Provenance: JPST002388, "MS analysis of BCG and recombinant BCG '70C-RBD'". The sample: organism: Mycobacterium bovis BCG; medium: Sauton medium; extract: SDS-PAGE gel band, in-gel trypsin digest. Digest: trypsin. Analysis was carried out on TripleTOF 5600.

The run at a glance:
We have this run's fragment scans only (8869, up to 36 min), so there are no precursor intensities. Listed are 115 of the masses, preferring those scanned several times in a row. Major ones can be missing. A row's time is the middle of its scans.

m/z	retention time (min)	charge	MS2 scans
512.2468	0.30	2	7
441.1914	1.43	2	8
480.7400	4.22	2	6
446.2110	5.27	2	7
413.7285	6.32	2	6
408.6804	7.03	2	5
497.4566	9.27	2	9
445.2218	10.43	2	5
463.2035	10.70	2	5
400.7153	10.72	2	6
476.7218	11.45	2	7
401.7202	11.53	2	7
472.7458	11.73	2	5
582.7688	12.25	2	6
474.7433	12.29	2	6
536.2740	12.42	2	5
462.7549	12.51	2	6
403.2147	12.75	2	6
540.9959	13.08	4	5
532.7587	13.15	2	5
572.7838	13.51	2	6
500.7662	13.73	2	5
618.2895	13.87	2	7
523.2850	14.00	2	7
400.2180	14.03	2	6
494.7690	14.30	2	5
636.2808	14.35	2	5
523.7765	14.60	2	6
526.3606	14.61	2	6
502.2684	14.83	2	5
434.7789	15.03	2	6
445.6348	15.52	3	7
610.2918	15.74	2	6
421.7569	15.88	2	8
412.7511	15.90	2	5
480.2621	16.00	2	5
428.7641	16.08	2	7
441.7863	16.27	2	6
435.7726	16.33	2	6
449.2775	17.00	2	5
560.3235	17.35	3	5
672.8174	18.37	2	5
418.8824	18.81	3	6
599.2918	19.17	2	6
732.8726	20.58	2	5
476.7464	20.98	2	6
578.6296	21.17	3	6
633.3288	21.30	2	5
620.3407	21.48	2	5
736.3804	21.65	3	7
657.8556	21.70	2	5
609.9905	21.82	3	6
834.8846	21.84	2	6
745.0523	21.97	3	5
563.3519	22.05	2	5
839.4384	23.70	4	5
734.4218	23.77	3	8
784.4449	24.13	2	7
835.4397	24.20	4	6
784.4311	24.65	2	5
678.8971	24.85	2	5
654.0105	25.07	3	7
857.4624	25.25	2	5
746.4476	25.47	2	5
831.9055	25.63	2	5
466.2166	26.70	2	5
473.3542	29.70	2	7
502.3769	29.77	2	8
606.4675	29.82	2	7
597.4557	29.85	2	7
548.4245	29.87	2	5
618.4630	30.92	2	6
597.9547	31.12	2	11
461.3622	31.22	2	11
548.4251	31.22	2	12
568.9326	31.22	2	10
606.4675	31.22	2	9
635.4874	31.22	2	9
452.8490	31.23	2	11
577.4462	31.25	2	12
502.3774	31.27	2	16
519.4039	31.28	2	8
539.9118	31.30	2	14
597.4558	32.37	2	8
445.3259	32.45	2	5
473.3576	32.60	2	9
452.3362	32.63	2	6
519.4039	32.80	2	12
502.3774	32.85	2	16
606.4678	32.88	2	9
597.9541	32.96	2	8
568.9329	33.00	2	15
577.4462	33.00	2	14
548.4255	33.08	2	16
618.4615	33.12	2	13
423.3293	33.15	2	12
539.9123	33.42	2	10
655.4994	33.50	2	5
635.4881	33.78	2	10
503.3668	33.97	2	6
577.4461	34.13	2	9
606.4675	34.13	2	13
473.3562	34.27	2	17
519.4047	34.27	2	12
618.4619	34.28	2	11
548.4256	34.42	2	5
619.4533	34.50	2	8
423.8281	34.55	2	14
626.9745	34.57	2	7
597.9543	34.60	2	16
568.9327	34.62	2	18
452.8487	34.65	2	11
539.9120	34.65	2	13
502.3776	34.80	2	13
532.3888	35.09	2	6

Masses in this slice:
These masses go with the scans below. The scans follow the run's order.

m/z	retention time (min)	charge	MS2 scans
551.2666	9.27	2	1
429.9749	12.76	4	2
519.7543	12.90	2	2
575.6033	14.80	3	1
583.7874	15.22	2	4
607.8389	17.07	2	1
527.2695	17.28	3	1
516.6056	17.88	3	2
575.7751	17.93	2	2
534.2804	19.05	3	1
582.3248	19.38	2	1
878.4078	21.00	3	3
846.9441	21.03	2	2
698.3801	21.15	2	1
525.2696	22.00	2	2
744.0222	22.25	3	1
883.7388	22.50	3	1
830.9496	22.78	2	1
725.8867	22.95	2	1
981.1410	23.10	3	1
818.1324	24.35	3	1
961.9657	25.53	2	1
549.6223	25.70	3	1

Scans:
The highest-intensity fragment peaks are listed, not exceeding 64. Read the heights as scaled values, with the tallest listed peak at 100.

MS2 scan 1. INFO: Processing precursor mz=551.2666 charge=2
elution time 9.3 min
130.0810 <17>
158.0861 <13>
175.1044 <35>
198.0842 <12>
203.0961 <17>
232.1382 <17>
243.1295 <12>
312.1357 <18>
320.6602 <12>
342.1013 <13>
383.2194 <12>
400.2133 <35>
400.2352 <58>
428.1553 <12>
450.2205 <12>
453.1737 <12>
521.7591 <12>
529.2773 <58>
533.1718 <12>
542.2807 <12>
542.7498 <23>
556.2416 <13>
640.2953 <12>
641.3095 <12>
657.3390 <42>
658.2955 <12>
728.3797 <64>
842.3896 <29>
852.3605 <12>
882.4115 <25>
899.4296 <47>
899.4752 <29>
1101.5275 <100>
Putative peptide: TTGNAQEPAGR (near certain)
Peak assignments:
175.10	a2
232.14	y2
320.66	y6-NH3²⁺
400.24	y4
450.22	y9²⁺
529.28	y5
542.75	precursor-NH3²⁺
556.24	b6-NH3
640.30	y6-NH3
657.34	y6
728.38	y7
882.41	y9-NH3
899.43	y9

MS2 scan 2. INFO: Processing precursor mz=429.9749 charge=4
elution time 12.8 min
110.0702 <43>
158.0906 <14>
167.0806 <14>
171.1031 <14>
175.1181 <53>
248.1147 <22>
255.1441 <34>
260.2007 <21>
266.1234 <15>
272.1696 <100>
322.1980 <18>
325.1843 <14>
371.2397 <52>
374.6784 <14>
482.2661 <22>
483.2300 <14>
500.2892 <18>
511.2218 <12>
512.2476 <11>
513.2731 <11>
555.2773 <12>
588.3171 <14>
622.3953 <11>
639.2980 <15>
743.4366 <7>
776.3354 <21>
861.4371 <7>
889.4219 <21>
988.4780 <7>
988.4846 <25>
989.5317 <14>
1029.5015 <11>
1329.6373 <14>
Putative peptide: GSTQHQHLVQTEVPR (near certain)
Peak assignments:
110.07	immonium H
158.09	y1-NH3
175.12	y1
255.14	y2-NH3
266.12	internal QH
272.17	y2
371.24	y3
482.27	y4-H2O
483.23	a5
511.22	b5
776.34	b7
889.42	b8
988.48	b9

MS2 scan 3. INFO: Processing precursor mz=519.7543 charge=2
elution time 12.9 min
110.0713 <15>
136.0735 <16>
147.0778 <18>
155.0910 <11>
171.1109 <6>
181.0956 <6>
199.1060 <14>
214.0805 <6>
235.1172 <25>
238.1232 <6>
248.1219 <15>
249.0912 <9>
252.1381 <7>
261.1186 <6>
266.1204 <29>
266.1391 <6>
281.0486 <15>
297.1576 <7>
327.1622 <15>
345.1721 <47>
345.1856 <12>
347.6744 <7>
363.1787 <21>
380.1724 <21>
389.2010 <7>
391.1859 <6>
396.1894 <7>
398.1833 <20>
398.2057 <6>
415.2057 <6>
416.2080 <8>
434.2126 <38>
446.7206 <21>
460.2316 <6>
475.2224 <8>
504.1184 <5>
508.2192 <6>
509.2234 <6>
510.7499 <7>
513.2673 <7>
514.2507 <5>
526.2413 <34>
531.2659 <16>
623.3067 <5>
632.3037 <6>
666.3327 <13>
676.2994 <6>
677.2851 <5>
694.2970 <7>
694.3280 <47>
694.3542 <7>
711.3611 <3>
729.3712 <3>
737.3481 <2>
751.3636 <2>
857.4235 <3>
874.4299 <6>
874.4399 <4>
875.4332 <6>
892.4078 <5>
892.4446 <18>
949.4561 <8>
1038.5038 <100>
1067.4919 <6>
Putative peptide: YPHQPAPTGA (near certain)
Peak assignments:
110.07	immonium H
136.07	immonium Y
147.08	y2
171.11	internal PT-CO
181.10	internal PT-H2O
199.11	internal PT
235.12	internal PH
248.12	y3
261.12	b2
297.16	internal QPA
327.16	y4-H2O
345.17	y4
347.67	b6²⁺
363.18	internal PHQ
380.17	b3-H2O
396.19	b7²⁺
398.18	b3
398.21	y5-H2O
416.21	y5
434.21	internal HQPA
446.72	b8²⁺
460.23	internal PHQP
475.22	b9²⁺
509.22	b4-NH3
510.75	precursor-H2O²⁺
513.27	y6
526.24	b4
531.27	internal PHQPA
623.31	y7-H2O
666.33	a6
694.33	b6
857.42	y9-H2O
874.43	b8-H2O
875.43	y9
892.44	b8
949.46	b9
1038.50	precursor

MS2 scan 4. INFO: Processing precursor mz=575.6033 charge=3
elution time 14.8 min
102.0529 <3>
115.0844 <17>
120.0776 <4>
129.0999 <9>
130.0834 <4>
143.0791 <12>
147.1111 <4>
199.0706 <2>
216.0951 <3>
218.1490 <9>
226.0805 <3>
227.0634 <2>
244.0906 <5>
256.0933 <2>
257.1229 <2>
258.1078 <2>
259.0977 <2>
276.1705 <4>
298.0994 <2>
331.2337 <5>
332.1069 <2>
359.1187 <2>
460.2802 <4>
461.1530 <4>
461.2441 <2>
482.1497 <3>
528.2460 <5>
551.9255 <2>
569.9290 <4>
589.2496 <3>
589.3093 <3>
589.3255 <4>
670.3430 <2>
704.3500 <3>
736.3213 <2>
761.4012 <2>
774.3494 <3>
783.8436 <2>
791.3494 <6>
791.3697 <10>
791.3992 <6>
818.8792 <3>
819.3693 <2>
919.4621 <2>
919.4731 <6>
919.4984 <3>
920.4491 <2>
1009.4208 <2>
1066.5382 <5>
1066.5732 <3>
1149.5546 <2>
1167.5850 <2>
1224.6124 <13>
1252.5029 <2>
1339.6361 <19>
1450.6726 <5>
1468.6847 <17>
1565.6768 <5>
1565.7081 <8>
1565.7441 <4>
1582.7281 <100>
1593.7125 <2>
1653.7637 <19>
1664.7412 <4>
Putative peptide: AANEDGTFKSDEELAK (near certain)
Peak assignments:
115.08	a2
143.08	b2
147.11	y1
218.15	y2
226.08	internal NE-H2O
244.09	internal NE
257.12	b3
276.17	internal FK
331.23	y3
332.11	internal SDE
359.12	internal NED
460.28	y4
461.15	internal SDEE
528.25	y14³⁺
551.93	y15³⁺
569.93	precursor-NH3³⁺
589.33	y5
704.35	y6
774.35	y7-NH3
791.37	y7
818.88	y15-NH3²⁺
919.47	y8
1066.54	y9
1167.59	y10
1224.61	y11
1339.64	y12
1450.67	y13-H2O
1468.68	y13
1565.71	y14-NH3
1582.73	y14
1653.76	y15

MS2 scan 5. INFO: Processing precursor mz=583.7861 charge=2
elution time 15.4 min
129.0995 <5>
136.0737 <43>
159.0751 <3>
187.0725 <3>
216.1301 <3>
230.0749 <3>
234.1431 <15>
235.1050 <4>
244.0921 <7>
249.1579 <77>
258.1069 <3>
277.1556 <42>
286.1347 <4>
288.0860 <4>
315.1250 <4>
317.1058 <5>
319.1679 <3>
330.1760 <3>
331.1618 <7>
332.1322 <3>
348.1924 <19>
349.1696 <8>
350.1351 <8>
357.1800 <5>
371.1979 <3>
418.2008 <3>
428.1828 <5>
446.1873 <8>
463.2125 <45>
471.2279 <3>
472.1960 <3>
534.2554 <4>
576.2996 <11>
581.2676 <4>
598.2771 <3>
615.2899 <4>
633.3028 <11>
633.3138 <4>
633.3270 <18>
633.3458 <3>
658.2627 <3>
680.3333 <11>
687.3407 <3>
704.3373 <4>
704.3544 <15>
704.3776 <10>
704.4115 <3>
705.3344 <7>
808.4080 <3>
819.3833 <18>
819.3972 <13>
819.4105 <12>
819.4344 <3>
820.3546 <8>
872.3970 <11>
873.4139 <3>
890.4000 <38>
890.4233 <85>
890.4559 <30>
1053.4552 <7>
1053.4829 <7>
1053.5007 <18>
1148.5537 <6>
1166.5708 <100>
Putative peptide: LYADAGLDNSK (near certain)
Peak assignments:
136.07	immonium Y
159.08	internal AD-CO
187.07	internal AD
216.13	y2-H2O
230.07	internal DN
234.14	y2
235.11	internal YA
244.09	internal DAG
249.16	a2
258.11	internal ADA
277.16	b2
317.11	internal DNS
330.18	b3-H2O
331.16	y3-NH3
348.19	b3
350.14	internal YAD
446.19	y4-NH3
463.21	b4
534.26	b5
576.30	y5
633.31	y6
687.34	y7-NH3
704.35	b7
819.38	b8
872.40	y9-H2O
890.42	y9
1053.48	y10
1166.57	precursor

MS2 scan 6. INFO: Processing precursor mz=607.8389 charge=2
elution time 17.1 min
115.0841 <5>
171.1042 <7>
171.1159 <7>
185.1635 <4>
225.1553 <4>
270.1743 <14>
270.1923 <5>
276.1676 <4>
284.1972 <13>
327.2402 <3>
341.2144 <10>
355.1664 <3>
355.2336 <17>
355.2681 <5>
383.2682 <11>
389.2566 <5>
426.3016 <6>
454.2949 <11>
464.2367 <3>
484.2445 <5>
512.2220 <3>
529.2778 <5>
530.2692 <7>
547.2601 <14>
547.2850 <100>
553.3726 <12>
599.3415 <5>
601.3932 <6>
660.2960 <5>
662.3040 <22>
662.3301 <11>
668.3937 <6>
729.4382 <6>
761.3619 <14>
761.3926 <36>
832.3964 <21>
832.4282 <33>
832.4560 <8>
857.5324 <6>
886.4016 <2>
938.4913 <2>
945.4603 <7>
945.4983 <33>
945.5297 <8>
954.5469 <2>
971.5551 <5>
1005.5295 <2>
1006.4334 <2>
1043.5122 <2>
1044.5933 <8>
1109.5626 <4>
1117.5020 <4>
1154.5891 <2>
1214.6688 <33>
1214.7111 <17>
Putative peptide: VAVLAVDPSSTR (near certain)
Peak assignments:
171.12	b2
276.17	y2
284.20	internal AVL
355.23	internal AVLA
383.27	b4
454.29	b5
529.28	y5-H2O
547.29	y5
553.37	b6
662.30	y6
668.39	b7
761.39	y7
832.43	y8
945.50	y9

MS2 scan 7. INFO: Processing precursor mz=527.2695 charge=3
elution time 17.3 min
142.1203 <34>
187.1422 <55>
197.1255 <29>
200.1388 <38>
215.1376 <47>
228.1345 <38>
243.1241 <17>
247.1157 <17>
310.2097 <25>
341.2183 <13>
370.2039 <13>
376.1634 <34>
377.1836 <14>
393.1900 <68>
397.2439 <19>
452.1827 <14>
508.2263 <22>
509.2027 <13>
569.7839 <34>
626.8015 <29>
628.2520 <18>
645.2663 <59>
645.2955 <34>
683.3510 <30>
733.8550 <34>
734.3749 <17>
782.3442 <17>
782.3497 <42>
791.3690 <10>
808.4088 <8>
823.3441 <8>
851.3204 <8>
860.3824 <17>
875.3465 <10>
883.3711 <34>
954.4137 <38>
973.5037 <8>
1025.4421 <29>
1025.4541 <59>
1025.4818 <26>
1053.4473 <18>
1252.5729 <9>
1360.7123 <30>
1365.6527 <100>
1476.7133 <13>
Putative peptide: LTLNIAATHHDW(+31.99)R (very likely)
Peak assignments:
187.14	a2
197.13	b2-H2O
200.14	internal LN-CO
215.14	b2
228.13	internal LN
310.21	b3-H2O
341.22	internal LNI
370.20	internal NIAA
376.16	y2-NH3
393.19	y2
569.78	y9²⁺
626.80	y10²⁺
628.25	y4-NH3
645.27	y4
733.86	y12²⁺
782.34	y5
883.37	y6
954.41	y7
1025.45	y8
1252.57	y10
1365.65	y11

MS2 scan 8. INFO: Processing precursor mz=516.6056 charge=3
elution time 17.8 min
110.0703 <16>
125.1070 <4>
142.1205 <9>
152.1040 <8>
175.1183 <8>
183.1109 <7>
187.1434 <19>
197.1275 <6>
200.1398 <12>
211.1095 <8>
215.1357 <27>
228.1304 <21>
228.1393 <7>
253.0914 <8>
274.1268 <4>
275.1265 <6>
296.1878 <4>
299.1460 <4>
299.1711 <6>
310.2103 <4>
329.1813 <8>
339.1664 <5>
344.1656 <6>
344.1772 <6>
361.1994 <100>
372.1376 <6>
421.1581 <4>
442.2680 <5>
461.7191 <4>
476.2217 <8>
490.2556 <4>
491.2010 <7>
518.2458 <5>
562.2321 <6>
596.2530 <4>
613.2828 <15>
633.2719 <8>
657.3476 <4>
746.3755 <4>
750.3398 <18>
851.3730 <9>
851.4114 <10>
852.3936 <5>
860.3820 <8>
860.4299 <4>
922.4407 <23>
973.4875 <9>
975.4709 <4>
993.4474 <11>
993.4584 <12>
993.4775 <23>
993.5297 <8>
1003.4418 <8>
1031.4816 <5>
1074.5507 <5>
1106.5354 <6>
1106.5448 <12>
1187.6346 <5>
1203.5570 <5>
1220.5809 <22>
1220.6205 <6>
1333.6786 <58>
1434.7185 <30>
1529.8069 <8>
Compared with scan 7, this peptide measures about 31.99 Da lighter. The peaks in common include that scan's b2. Moved by the same mass: scan 7's y2 to 361.20, y4 to 613.28, y5 to 750.34, y7 to 922.44, y8 to 993.46.
Putative peptide: LTLNIAATHHDWR (near certain)
Peak assignments:
110.07	immonium H
175.12	y1
187.14	a2
197.13	b2-H2O
215.14	b2
253.09	internal HD
275.13	internal HH
299.17	internal NIA
310.21	b3-H2O
329.18	internal TLN
344.18	y2-NH3
361.20	y2
442.27	b4
461.72	y7²⁺
476.22	y3
491.20	internal THHD
596.25	y4-NH3
613.28	y4
750.34	y5
922.44	y7
975.47	y8-H2O
993.46	y8
1106.54	y9
1187.63	b11
1203.56	y10-NH3
1220.58	y10
1333.68	y11
1434.72	y12

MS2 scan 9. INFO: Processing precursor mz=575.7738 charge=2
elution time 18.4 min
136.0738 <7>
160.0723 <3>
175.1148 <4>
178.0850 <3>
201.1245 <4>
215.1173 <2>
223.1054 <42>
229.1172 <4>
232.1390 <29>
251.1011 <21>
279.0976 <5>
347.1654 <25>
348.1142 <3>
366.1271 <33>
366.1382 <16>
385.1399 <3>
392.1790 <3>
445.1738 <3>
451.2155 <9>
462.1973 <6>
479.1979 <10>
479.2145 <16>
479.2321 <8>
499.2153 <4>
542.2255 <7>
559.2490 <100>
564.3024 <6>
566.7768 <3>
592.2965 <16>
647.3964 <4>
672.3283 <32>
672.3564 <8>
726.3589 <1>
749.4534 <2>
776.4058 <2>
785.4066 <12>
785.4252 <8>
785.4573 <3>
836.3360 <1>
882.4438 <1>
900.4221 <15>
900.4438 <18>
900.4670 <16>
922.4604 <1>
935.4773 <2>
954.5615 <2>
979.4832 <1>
Putative peptide: SYDILPDDGR (near certain)
Peak assignments:
136.07	immonium Y
201.12	internal DI-CO
215.12	y2-NH3
223.11	a2
229.12	internal DI
232.14	y2
251.10	b2
279.10	internal YD
347.17	y3
348.11	b3-H2O
366.13	b3
392.18	internal YDI
445.17	y4-NH3
451.22	a4
462.20	y4
479.21	b4
542.23	y5-NH3
559.25	y5
564.30	a5
592.30	b5
672.33	y6
785.41	y7
900.44	y8

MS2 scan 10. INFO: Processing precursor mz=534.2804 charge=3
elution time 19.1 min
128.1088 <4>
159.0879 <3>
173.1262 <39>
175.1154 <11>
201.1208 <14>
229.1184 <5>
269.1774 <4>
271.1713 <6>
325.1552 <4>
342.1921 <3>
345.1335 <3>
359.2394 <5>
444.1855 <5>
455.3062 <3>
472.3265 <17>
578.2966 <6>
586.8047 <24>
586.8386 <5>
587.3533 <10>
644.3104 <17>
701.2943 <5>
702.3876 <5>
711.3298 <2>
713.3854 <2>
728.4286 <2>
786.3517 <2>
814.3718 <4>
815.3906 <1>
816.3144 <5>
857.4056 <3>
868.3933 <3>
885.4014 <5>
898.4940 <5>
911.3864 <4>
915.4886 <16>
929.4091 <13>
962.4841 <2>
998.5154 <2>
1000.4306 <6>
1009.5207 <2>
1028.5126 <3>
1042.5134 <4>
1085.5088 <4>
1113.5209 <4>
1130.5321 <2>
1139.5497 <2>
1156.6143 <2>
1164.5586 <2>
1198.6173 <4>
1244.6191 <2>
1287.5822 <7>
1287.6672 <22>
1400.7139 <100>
Putative peptide: SLLDQEGRDDLALR (near certain)
Peak assignments:
173.13	a2
201.12	b2
229.12	internal LD
271.17	y2-NH3
359.24	y3
444.19	internal GRDD
455.31	y4-NH3
472.33	y4
578.30	y10-NH3²⁺
586.80	y10²⁺
587.35	y5
644.31	y11²⁺
702.39	y6
915.49	y8
1400.71	y12

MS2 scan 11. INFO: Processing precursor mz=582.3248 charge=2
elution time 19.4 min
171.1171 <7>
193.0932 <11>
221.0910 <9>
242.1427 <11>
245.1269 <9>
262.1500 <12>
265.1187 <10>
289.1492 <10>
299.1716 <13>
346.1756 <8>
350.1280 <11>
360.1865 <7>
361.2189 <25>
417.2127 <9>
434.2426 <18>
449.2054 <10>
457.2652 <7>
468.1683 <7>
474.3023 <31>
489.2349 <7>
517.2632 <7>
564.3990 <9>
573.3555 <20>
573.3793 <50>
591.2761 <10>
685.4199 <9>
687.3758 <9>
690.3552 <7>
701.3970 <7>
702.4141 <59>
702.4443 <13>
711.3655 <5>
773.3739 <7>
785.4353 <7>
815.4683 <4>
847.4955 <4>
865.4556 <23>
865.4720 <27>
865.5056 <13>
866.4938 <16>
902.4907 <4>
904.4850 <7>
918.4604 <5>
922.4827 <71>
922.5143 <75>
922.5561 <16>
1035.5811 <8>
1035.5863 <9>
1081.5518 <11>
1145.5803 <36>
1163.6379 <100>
Putative peptide: AGLGYEVIVSR (near certain)
Peak assignments:
245.13	y2-NH3
262.15	y2
299.17	b4
361.22	y3
449.21	internal GYEV
474.30	y4
573.38	y5
591.28	b6
690.36	b7
702.41	y6
865.47	y7
902.49	b9
904.49	y8-H2O
1035.58	y9
1163.64	precursor

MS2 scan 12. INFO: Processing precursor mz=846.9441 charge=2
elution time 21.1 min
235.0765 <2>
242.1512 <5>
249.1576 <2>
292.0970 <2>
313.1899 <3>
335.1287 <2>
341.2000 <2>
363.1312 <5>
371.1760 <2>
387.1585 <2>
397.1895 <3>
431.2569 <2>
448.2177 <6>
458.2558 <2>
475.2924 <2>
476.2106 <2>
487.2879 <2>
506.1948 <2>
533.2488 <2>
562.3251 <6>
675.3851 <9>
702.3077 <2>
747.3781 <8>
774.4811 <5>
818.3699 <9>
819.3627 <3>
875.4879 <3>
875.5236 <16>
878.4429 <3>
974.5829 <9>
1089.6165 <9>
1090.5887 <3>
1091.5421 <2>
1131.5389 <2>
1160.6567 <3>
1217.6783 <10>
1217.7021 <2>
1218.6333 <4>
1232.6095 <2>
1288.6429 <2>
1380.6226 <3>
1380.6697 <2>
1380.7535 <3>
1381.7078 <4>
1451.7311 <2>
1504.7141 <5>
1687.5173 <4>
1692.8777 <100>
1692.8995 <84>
Putative peptide: LGAAM(+31.99)GADVTVLSQSLK (very likely)
Peak assignments:
242.15	b3
292.10	internal AM(+31.99)G
313.19	b4
458.26	y4-NH3
475.29	y4
476.21	b5
533.25	b6
562.33	y5
774.48	y7
818.37	b9
875.52	y8
974.58	y9
1089.62	y10
1160.66	y11
1217.68	y12
1451.73	y14
1692.90	precursor

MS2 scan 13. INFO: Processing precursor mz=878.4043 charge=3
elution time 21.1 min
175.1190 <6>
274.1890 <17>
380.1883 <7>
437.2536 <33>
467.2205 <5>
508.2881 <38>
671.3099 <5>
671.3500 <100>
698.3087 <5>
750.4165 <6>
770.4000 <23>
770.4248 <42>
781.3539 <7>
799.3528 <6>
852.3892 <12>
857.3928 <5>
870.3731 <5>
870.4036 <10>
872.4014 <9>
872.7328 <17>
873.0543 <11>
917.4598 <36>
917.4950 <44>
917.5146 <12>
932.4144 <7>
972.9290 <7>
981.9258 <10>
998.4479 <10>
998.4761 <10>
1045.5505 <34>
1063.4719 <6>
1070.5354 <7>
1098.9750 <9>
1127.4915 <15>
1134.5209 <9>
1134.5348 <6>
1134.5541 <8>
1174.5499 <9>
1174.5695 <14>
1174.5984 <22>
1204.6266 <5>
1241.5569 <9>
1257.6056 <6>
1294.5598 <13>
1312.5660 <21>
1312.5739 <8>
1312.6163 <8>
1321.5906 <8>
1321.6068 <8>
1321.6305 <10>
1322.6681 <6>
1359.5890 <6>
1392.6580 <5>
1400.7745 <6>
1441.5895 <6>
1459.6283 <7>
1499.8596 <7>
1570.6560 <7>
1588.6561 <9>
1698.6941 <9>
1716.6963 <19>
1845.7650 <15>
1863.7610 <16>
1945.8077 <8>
Putative peptide: ELHSSGSTAQENAM(+15.99)EQFVYAYVR (near certain)
Peak assignments:
175.12	y1
274.19	y2
380.19	b3
437.25	y3
467.22	b4
508.29	y4
671.35	y5
698.31	b7
770.42	y6
781.35	b8-H2O
799.35	b8
852.39	b9-H2O
870.40	b9
872.40	precursor-H2O³⁺
872.73	precursor-NH3³⁺
917.50	y7
972.93	b18-H2O²⁺
981.93	b18²⁺
998.45	b10
1045.55	y8
1063.47	b19²⁺
1098.98	b20²⁺
1127.49	b11
1174.60	y9
1241.56	b12
1294.56	b13-H2O
1312.57	b13
1321.63	y10
1392.66	y11
1441.59	b14-H2O
1459.63	b14
1570.66	b15-H2O
1588.66	b15
1698.69	b16-H2O
1716.70	b16
1845.77	b17-H2O
1863.76	b17
1945.81	b18-NH3

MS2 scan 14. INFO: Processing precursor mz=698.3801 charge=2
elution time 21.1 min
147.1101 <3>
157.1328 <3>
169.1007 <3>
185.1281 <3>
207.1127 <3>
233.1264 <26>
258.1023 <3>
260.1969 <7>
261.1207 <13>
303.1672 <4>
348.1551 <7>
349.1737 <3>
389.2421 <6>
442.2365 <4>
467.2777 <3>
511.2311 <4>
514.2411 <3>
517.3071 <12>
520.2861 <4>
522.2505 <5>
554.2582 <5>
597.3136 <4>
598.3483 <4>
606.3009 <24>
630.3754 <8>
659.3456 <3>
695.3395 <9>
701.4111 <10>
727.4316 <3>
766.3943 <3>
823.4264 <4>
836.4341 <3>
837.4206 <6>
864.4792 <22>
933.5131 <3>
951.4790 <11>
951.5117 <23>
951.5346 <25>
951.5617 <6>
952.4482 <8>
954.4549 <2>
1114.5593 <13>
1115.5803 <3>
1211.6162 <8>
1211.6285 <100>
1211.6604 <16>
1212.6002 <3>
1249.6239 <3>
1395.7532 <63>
Putative peptide: LAPYSYALGAEIK (near certain)
Peak assignments:
147.11	y1
157.13	a2
185.13	b2
233.13	internal PY-CO
260.20	y2
261.12	internal PY
348.16	internal PYS
389.24	y3
517.31	y5
597.31	y11-H2O²⁺
630.38	y6
695.34	b6
701.41	y7
864.48	y8
933.51	y9-H2O
951.51	y9
1114.56	y10
1211.63	y11
1249.62	b12
1395.75	precursor

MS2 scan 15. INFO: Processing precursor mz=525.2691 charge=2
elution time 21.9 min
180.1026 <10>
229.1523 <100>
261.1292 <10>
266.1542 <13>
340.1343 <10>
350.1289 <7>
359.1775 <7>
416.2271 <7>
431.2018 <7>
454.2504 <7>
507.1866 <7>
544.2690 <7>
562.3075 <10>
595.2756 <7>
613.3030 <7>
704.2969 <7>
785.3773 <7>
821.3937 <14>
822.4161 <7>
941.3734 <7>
Putative peptide: IM(+15.99)TTVC(+57.02)VPI (very likely)
Peak assignments:
229.15	y2
261.13	b2
359.18	internal VC(+57.02)V
704.30	b6-H2O
821.39	b7

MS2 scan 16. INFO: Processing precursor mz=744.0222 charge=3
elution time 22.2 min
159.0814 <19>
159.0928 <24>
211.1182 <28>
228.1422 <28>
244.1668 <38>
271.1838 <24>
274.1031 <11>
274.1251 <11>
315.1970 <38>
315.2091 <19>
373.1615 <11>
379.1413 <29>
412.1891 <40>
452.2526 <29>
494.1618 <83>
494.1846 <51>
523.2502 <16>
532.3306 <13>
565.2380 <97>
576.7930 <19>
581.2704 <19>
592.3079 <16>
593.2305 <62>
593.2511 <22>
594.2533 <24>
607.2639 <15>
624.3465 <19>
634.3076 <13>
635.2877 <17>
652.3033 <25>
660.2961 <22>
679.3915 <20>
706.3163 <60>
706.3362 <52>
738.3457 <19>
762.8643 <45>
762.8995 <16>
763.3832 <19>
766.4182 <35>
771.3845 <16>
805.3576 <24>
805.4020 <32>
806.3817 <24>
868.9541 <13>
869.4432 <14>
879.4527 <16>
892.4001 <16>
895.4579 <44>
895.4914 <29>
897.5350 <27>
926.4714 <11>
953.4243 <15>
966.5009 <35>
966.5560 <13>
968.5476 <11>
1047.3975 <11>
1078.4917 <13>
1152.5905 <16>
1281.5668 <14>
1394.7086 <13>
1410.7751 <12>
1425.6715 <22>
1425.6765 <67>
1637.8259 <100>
Putative peptide: ARC(+47.98)DVLVSADWAESNLHAPK (very likely)
Peak assignments:
159.09	immonium W
211.12	b2-NH3
228.14	b2
244.17	y2
274.10	internal SAD
315.20	y3
379.14	b3
452.25	y4
494.16	b4
565.24	a5
576.79	y10²⁺
593.23	b5
634.31	y11²⁺
679.39	y6
706.32	b6
738.35	precursor-NH3³⁺
762.86	y14²⁺
766.42	y7
805.40	b7
868.95	y16²⁺
895.46	y8
926.47	y17²⁺
966.50	y9
1078.49	b10
1152.59	y10
1425.68	y13
1637.83	y15

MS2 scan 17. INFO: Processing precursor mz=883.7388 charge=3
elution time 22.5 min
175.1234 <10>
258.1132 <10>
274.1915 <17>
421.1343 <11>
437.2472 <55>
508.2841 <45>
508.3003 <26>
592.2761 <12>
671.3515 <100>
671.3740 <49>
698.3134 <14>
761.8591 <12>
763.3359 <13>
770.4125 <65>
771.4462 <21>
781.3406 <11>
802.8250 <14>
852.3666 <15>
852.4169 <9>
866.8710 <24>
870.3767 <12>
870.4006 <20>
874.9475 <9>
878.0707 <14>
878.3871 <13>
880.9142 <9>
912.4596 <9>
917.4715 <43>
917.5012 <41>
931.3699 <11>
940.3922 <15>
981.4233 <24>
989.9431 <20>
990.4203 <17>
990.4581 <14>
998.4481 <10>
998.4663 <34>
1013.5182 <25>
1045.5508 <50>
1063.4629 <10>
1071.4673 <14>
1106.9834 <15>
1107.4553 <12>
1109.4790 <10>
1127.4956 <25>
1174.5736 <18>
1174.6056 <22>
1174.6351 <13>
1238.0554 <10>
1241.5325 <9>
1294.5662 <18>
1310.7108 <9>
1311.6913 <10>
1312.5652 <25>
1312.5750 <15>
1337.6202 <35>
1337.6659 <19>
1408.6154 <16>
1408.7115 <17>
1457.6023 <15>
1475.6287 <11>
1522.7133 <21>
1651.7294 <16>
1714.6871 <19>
Against scan 13, the neutral mass is about 16.00 Da heavier. The peaks in common include scan 13's y2, y3, y4, y5, y6, y7, y8 and y9. Moved by the same mass, divided by the ion's charge: that scan's b14 to 1475.63, b18²⁺ to 989.94, b19²⁺ to 1071.47, b20²⁺ to 1106.98, y10 to 1337.62.
Putative peptide: ELHSSGSTAQENAM(+31.99)EQFVYAYVR (very likely)
Peak assignments:
274.19	y2
437.25	y3
508.28	y4
671.35	y5
698.31	b7
761.86	y12²⁺
770.41	y6
781.34	b8-H2O
802.83	b15²⁺
866.87	b16²⁺
870.40	b9
878.07	precursor-NH3³⁺
917.50	y7
931.37	b17-H2O²⁺
940.39	b17²⁺
981.42	b10-NH3
989.94	b18²⁺
998.45	b10
1045.55	y8
1071.47	b19²⁺
1106.98	b20²⁺
1109.48	b11-H2O
1127.50	b11
1174.57	y9
1238.06	b22²⁺
1241.53	b12
1294.57	b13-H2O
1312.58	b13
1337.62	y10
1457.60	b14-H2O
1475.63	b14
1522.71	y12
1651.73	y13
1714.69	b16-H2O

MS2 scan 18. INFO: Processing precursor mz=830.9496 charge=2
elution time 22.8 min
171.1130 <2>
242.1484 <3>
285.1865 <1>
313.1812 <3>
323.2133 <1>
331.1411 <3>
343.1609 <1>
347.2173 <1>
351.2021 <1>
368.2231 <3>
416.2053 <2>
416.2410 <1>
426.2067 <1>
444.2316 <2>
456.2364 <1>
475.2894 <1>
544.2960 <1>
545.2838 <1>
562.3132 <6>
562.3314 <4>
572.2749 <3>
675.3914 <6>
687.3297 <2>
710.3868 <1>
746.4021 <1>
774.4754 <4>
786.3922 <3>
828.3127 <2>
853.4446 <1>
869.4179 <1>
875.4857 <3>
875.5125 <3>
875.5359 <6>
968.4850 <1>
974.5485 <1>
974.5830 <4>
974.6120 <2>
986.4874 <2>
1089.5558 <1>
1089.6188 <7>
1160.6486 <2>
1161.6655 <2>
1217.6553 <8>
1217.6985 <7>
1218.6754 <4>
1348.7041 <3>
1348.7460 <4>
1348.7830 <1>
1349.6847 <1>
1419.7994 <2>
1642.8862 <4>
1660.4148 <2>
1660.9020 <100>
Relative to scan 12, the neutral mass is about 31.99 Da lighter. Recurring here: scan 12's y4, y5, y7, y8, y9, y10, y11 and y12. Shifted by that mass: that scan's b5 to 444.23, b9 to 786.39.
Putative peptide: LGAAMGADVTVLSQSLK (near certain)
Peak assignments:
171.11	b2
242.15	b3
313.18	b4
331.14	internal GAAM
343.16	internal GADV
426.21	b5-H2O
444.23	b5
475.29	y4
544.30	y5-H2O
545.28	y5-NH3
562.31	y5
572.27	b7
675.39	y6
710.39	y14²⁺
774.48	y7
786.39	b9
869.42	b10-H2O
875.51	y8
968.49	b11-H2O
974.58	y9
986.49	b11
1089.62	y10
1160.65	y11
1217.66	y12
1348.70	y13

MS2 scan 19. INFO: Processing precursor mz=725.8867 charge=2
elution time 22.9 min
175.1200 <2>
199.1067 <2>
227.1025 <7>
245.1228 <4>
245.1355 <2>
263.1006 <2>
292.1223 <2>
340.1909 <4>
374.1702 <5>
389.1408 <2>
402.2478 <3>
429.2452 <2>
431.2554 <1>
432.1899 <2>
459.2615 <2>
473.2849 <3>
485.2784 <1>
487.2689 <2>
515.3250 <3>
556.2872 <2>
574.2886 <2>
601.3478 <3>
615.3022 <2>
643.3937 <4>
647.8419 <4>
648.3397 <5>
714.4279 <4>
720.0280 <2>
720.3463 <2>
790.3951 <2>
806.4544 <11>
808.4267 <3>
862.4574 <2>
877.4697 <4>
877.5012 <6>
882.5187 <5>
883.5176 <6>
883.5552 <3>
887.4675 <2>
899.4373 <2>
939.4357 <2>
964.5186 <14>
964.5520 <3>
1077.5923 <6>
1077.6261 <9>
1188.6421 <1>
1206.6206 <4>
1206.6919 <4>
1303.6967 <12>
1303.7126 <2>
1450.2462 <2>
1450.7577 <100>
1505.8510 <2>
Putative peptide: FPELSAYQIINR (near certain)
Peak assignments:
175.12	y1
374.17	b3
402.25	y3
515.33	y4
556.29	b5-H2O
574.29	b5
643.39	y5
806.45	y6
877.50	y7
964.52	y8
1077.59	y9
1188.64	y10-H2O
1303.70	y11

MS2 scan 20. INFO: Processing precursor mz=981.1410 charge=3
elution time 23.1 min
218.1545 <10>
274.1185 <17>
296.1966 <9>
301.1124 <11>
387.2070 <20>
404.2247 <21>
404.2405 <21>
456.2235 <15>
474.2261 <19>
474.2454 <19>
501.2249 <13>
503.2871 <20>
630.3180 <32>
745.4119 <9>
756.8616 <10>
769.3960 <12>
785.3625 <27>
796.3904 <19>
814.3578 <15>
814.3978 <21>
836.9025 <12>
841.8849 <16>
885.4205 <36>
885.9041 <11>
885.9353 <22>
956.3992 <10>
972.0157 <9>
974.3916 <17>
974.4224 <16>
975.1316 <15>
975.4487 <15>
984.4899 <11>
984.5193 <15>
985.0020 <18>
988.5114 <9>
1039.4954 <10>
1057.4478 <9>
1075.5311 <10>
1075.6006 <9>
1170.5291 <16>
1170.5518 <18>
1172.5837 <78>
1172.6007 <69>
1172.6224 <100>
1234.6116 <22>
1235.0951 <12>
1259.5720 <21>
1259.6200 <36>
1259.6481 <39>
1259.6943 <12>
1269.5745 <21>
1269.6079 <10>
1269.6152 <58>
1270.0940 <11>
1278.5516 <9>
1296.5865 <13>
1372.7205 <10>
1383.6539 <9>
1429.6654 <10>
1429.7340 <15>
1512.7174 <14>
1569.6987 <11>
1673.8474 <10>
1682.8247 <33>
Putative peptide: IC(+57.02)LSPDQC(+57.02)PVVNEGLSPSQDEIVWAK (near certain)
Peak assignments:
274.12	b2
296.20	internal PVV
301.11	internal NEG
387.21	b3
404.22	y3
456.22	b4-H2O
474.25	b4
630.32	y11²⁺
745.41	y6
836.90	y15²⁺
956.40	b8-H2O
974.42	b8
975.13	precursor-H2O³⁺
975.45	precursor-NH3³⁺
984.52	y18²⁺
988.51	y8
1075.53	y9
1170.53	b10
1172.60	y10
1234.61	y22²⁺
1259.62	y11
1269.61	b11
1372.72	y12
1383.65	b12
1429.73	y13
1569.70	b14

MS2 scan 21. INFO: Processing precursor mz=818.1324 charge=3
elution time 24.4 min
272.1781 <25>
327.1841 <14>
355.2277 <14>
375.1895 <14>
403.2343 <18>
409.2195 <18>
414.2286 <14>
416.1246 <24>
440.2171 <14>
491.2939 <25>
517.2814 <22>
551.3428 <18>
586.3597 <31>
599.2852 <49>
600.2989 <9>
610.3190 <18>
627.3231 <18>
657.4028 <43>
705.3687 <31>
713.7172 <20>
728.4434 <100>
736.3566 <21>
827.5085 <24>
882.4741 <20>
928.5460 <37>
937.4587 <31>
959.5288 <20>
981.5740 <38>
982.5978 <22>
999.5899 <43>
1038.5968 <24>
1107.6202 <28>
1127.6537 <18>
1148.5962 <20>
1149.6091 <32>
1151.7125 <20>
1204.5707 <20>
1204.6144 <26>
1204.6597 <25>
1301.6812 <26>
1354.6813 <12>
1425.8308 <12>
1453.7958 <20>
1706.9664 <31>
Putative peptide: LAREEGLLVGISSGAATVAALQVAR (very likely)
Peak assignments:
491.29	b9²⁺
586.36	y5
657.40	y6
728.44	y7
827.51	y8
928.55	y9
981.57	b9
999.59	y10
1038.60	b10
1127.65	y12
1453.80	b15
1706.97	b18-H2O

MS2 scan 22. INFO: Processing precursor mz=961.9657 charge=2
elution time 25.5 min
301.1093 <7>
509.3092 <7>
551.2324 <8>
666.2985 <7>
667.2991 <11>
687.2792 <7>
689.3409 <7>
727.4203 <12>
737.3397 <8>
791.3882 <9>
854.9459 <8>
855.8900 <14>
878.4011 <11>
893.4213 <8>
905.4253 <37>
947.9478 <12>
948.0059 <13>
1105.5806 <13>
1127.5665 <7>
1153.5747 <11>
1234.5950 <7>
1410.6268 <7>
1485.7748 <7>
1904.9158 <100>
Putative peptide: none found

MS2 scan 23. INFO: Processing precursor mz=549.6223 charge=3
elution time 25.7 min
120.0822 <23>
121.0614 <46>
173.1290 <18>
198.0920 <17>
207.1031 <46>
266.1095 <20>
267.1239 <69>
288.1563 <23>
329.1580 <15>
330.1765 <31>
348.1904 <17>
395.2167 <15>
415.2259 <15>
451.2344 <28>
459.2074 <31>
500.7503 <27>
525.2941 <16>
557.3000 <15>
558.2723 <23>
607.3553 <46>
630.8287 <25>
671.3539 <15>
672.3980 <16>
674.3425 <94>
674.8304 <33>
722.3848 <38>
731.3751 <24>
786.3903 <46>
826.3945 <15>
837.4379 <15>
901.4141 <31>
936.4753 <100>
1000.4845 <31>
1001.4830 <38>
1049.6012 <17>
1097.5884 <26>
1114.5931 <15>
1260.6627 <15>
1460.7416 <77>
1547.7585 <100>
Putative peptide: VSLSFLVDDLVM(+15.99)HR (near certain)
Peak assignments:
120.08	immonium F
288.16	internal SLS
348.19	internal LSF
395.22	y3-CH4SO
459.21	y3
500.75	y8²⁺
557.30	y9²⁺
558.27	y4
630.83	y10²⁺
671.35	y5
674.34	y11²⁺
786.39	y6
901.41	y7
1000.48	y8
1001.48	y8 M+1
1260.66	y10
1460.74	y12
1547.76	y13

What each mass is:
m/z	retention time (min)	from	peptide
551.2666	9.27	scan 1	TTGNAQEPAGR
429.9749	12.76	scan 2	GSTQHQHLVQTEVPR
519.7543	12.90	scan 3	YPHQPAPTGA
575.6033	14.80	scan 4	AANEDGTFKSDEELAK
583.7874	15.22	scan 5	LYADAGLDNSK
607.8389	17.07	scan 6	VAVLAVDPSSTR
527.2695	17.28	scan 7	LTLNIAATHHDW(+31.99)R
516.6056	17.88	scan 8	LTLNIAATHHDWR
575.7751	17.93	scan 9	SYDILPDDGR
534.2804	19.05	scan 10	SLLDQEGRDDLALR
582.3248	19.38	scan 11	AGLGYEVIVSR
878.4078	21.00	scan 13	ELHSSGSTAQENAM(+15.99)EQFVYAYVR
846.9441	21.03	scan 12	LGAAM(+31.99)GADVTVLSQSLK
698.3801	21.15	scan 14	LAPYSYALGAEIK
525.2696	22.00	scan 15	IM(+15.99)TTVC(+57.02)VPI
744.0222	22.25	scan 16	ARC(+47.98)DVLVSADWAESNLHAPK
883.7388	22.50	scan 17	ELHSSGSTAQENAM(+31.99)EQFVYAYVR
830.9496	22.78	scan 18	LGAAMGADVTVLSQSLK
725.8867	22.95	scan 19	FPELSAYQIINR
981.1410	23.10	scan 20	IC(+57.02)LSPDQC(+57.02)PVVNEGLSPSQDEIVWAK
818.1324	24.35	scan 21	LAREEGLLVGISSGAATVAALQVAR
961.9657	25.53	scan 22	unknown
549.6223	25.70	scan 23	VSLSFLVDDLVM(+15.99)HR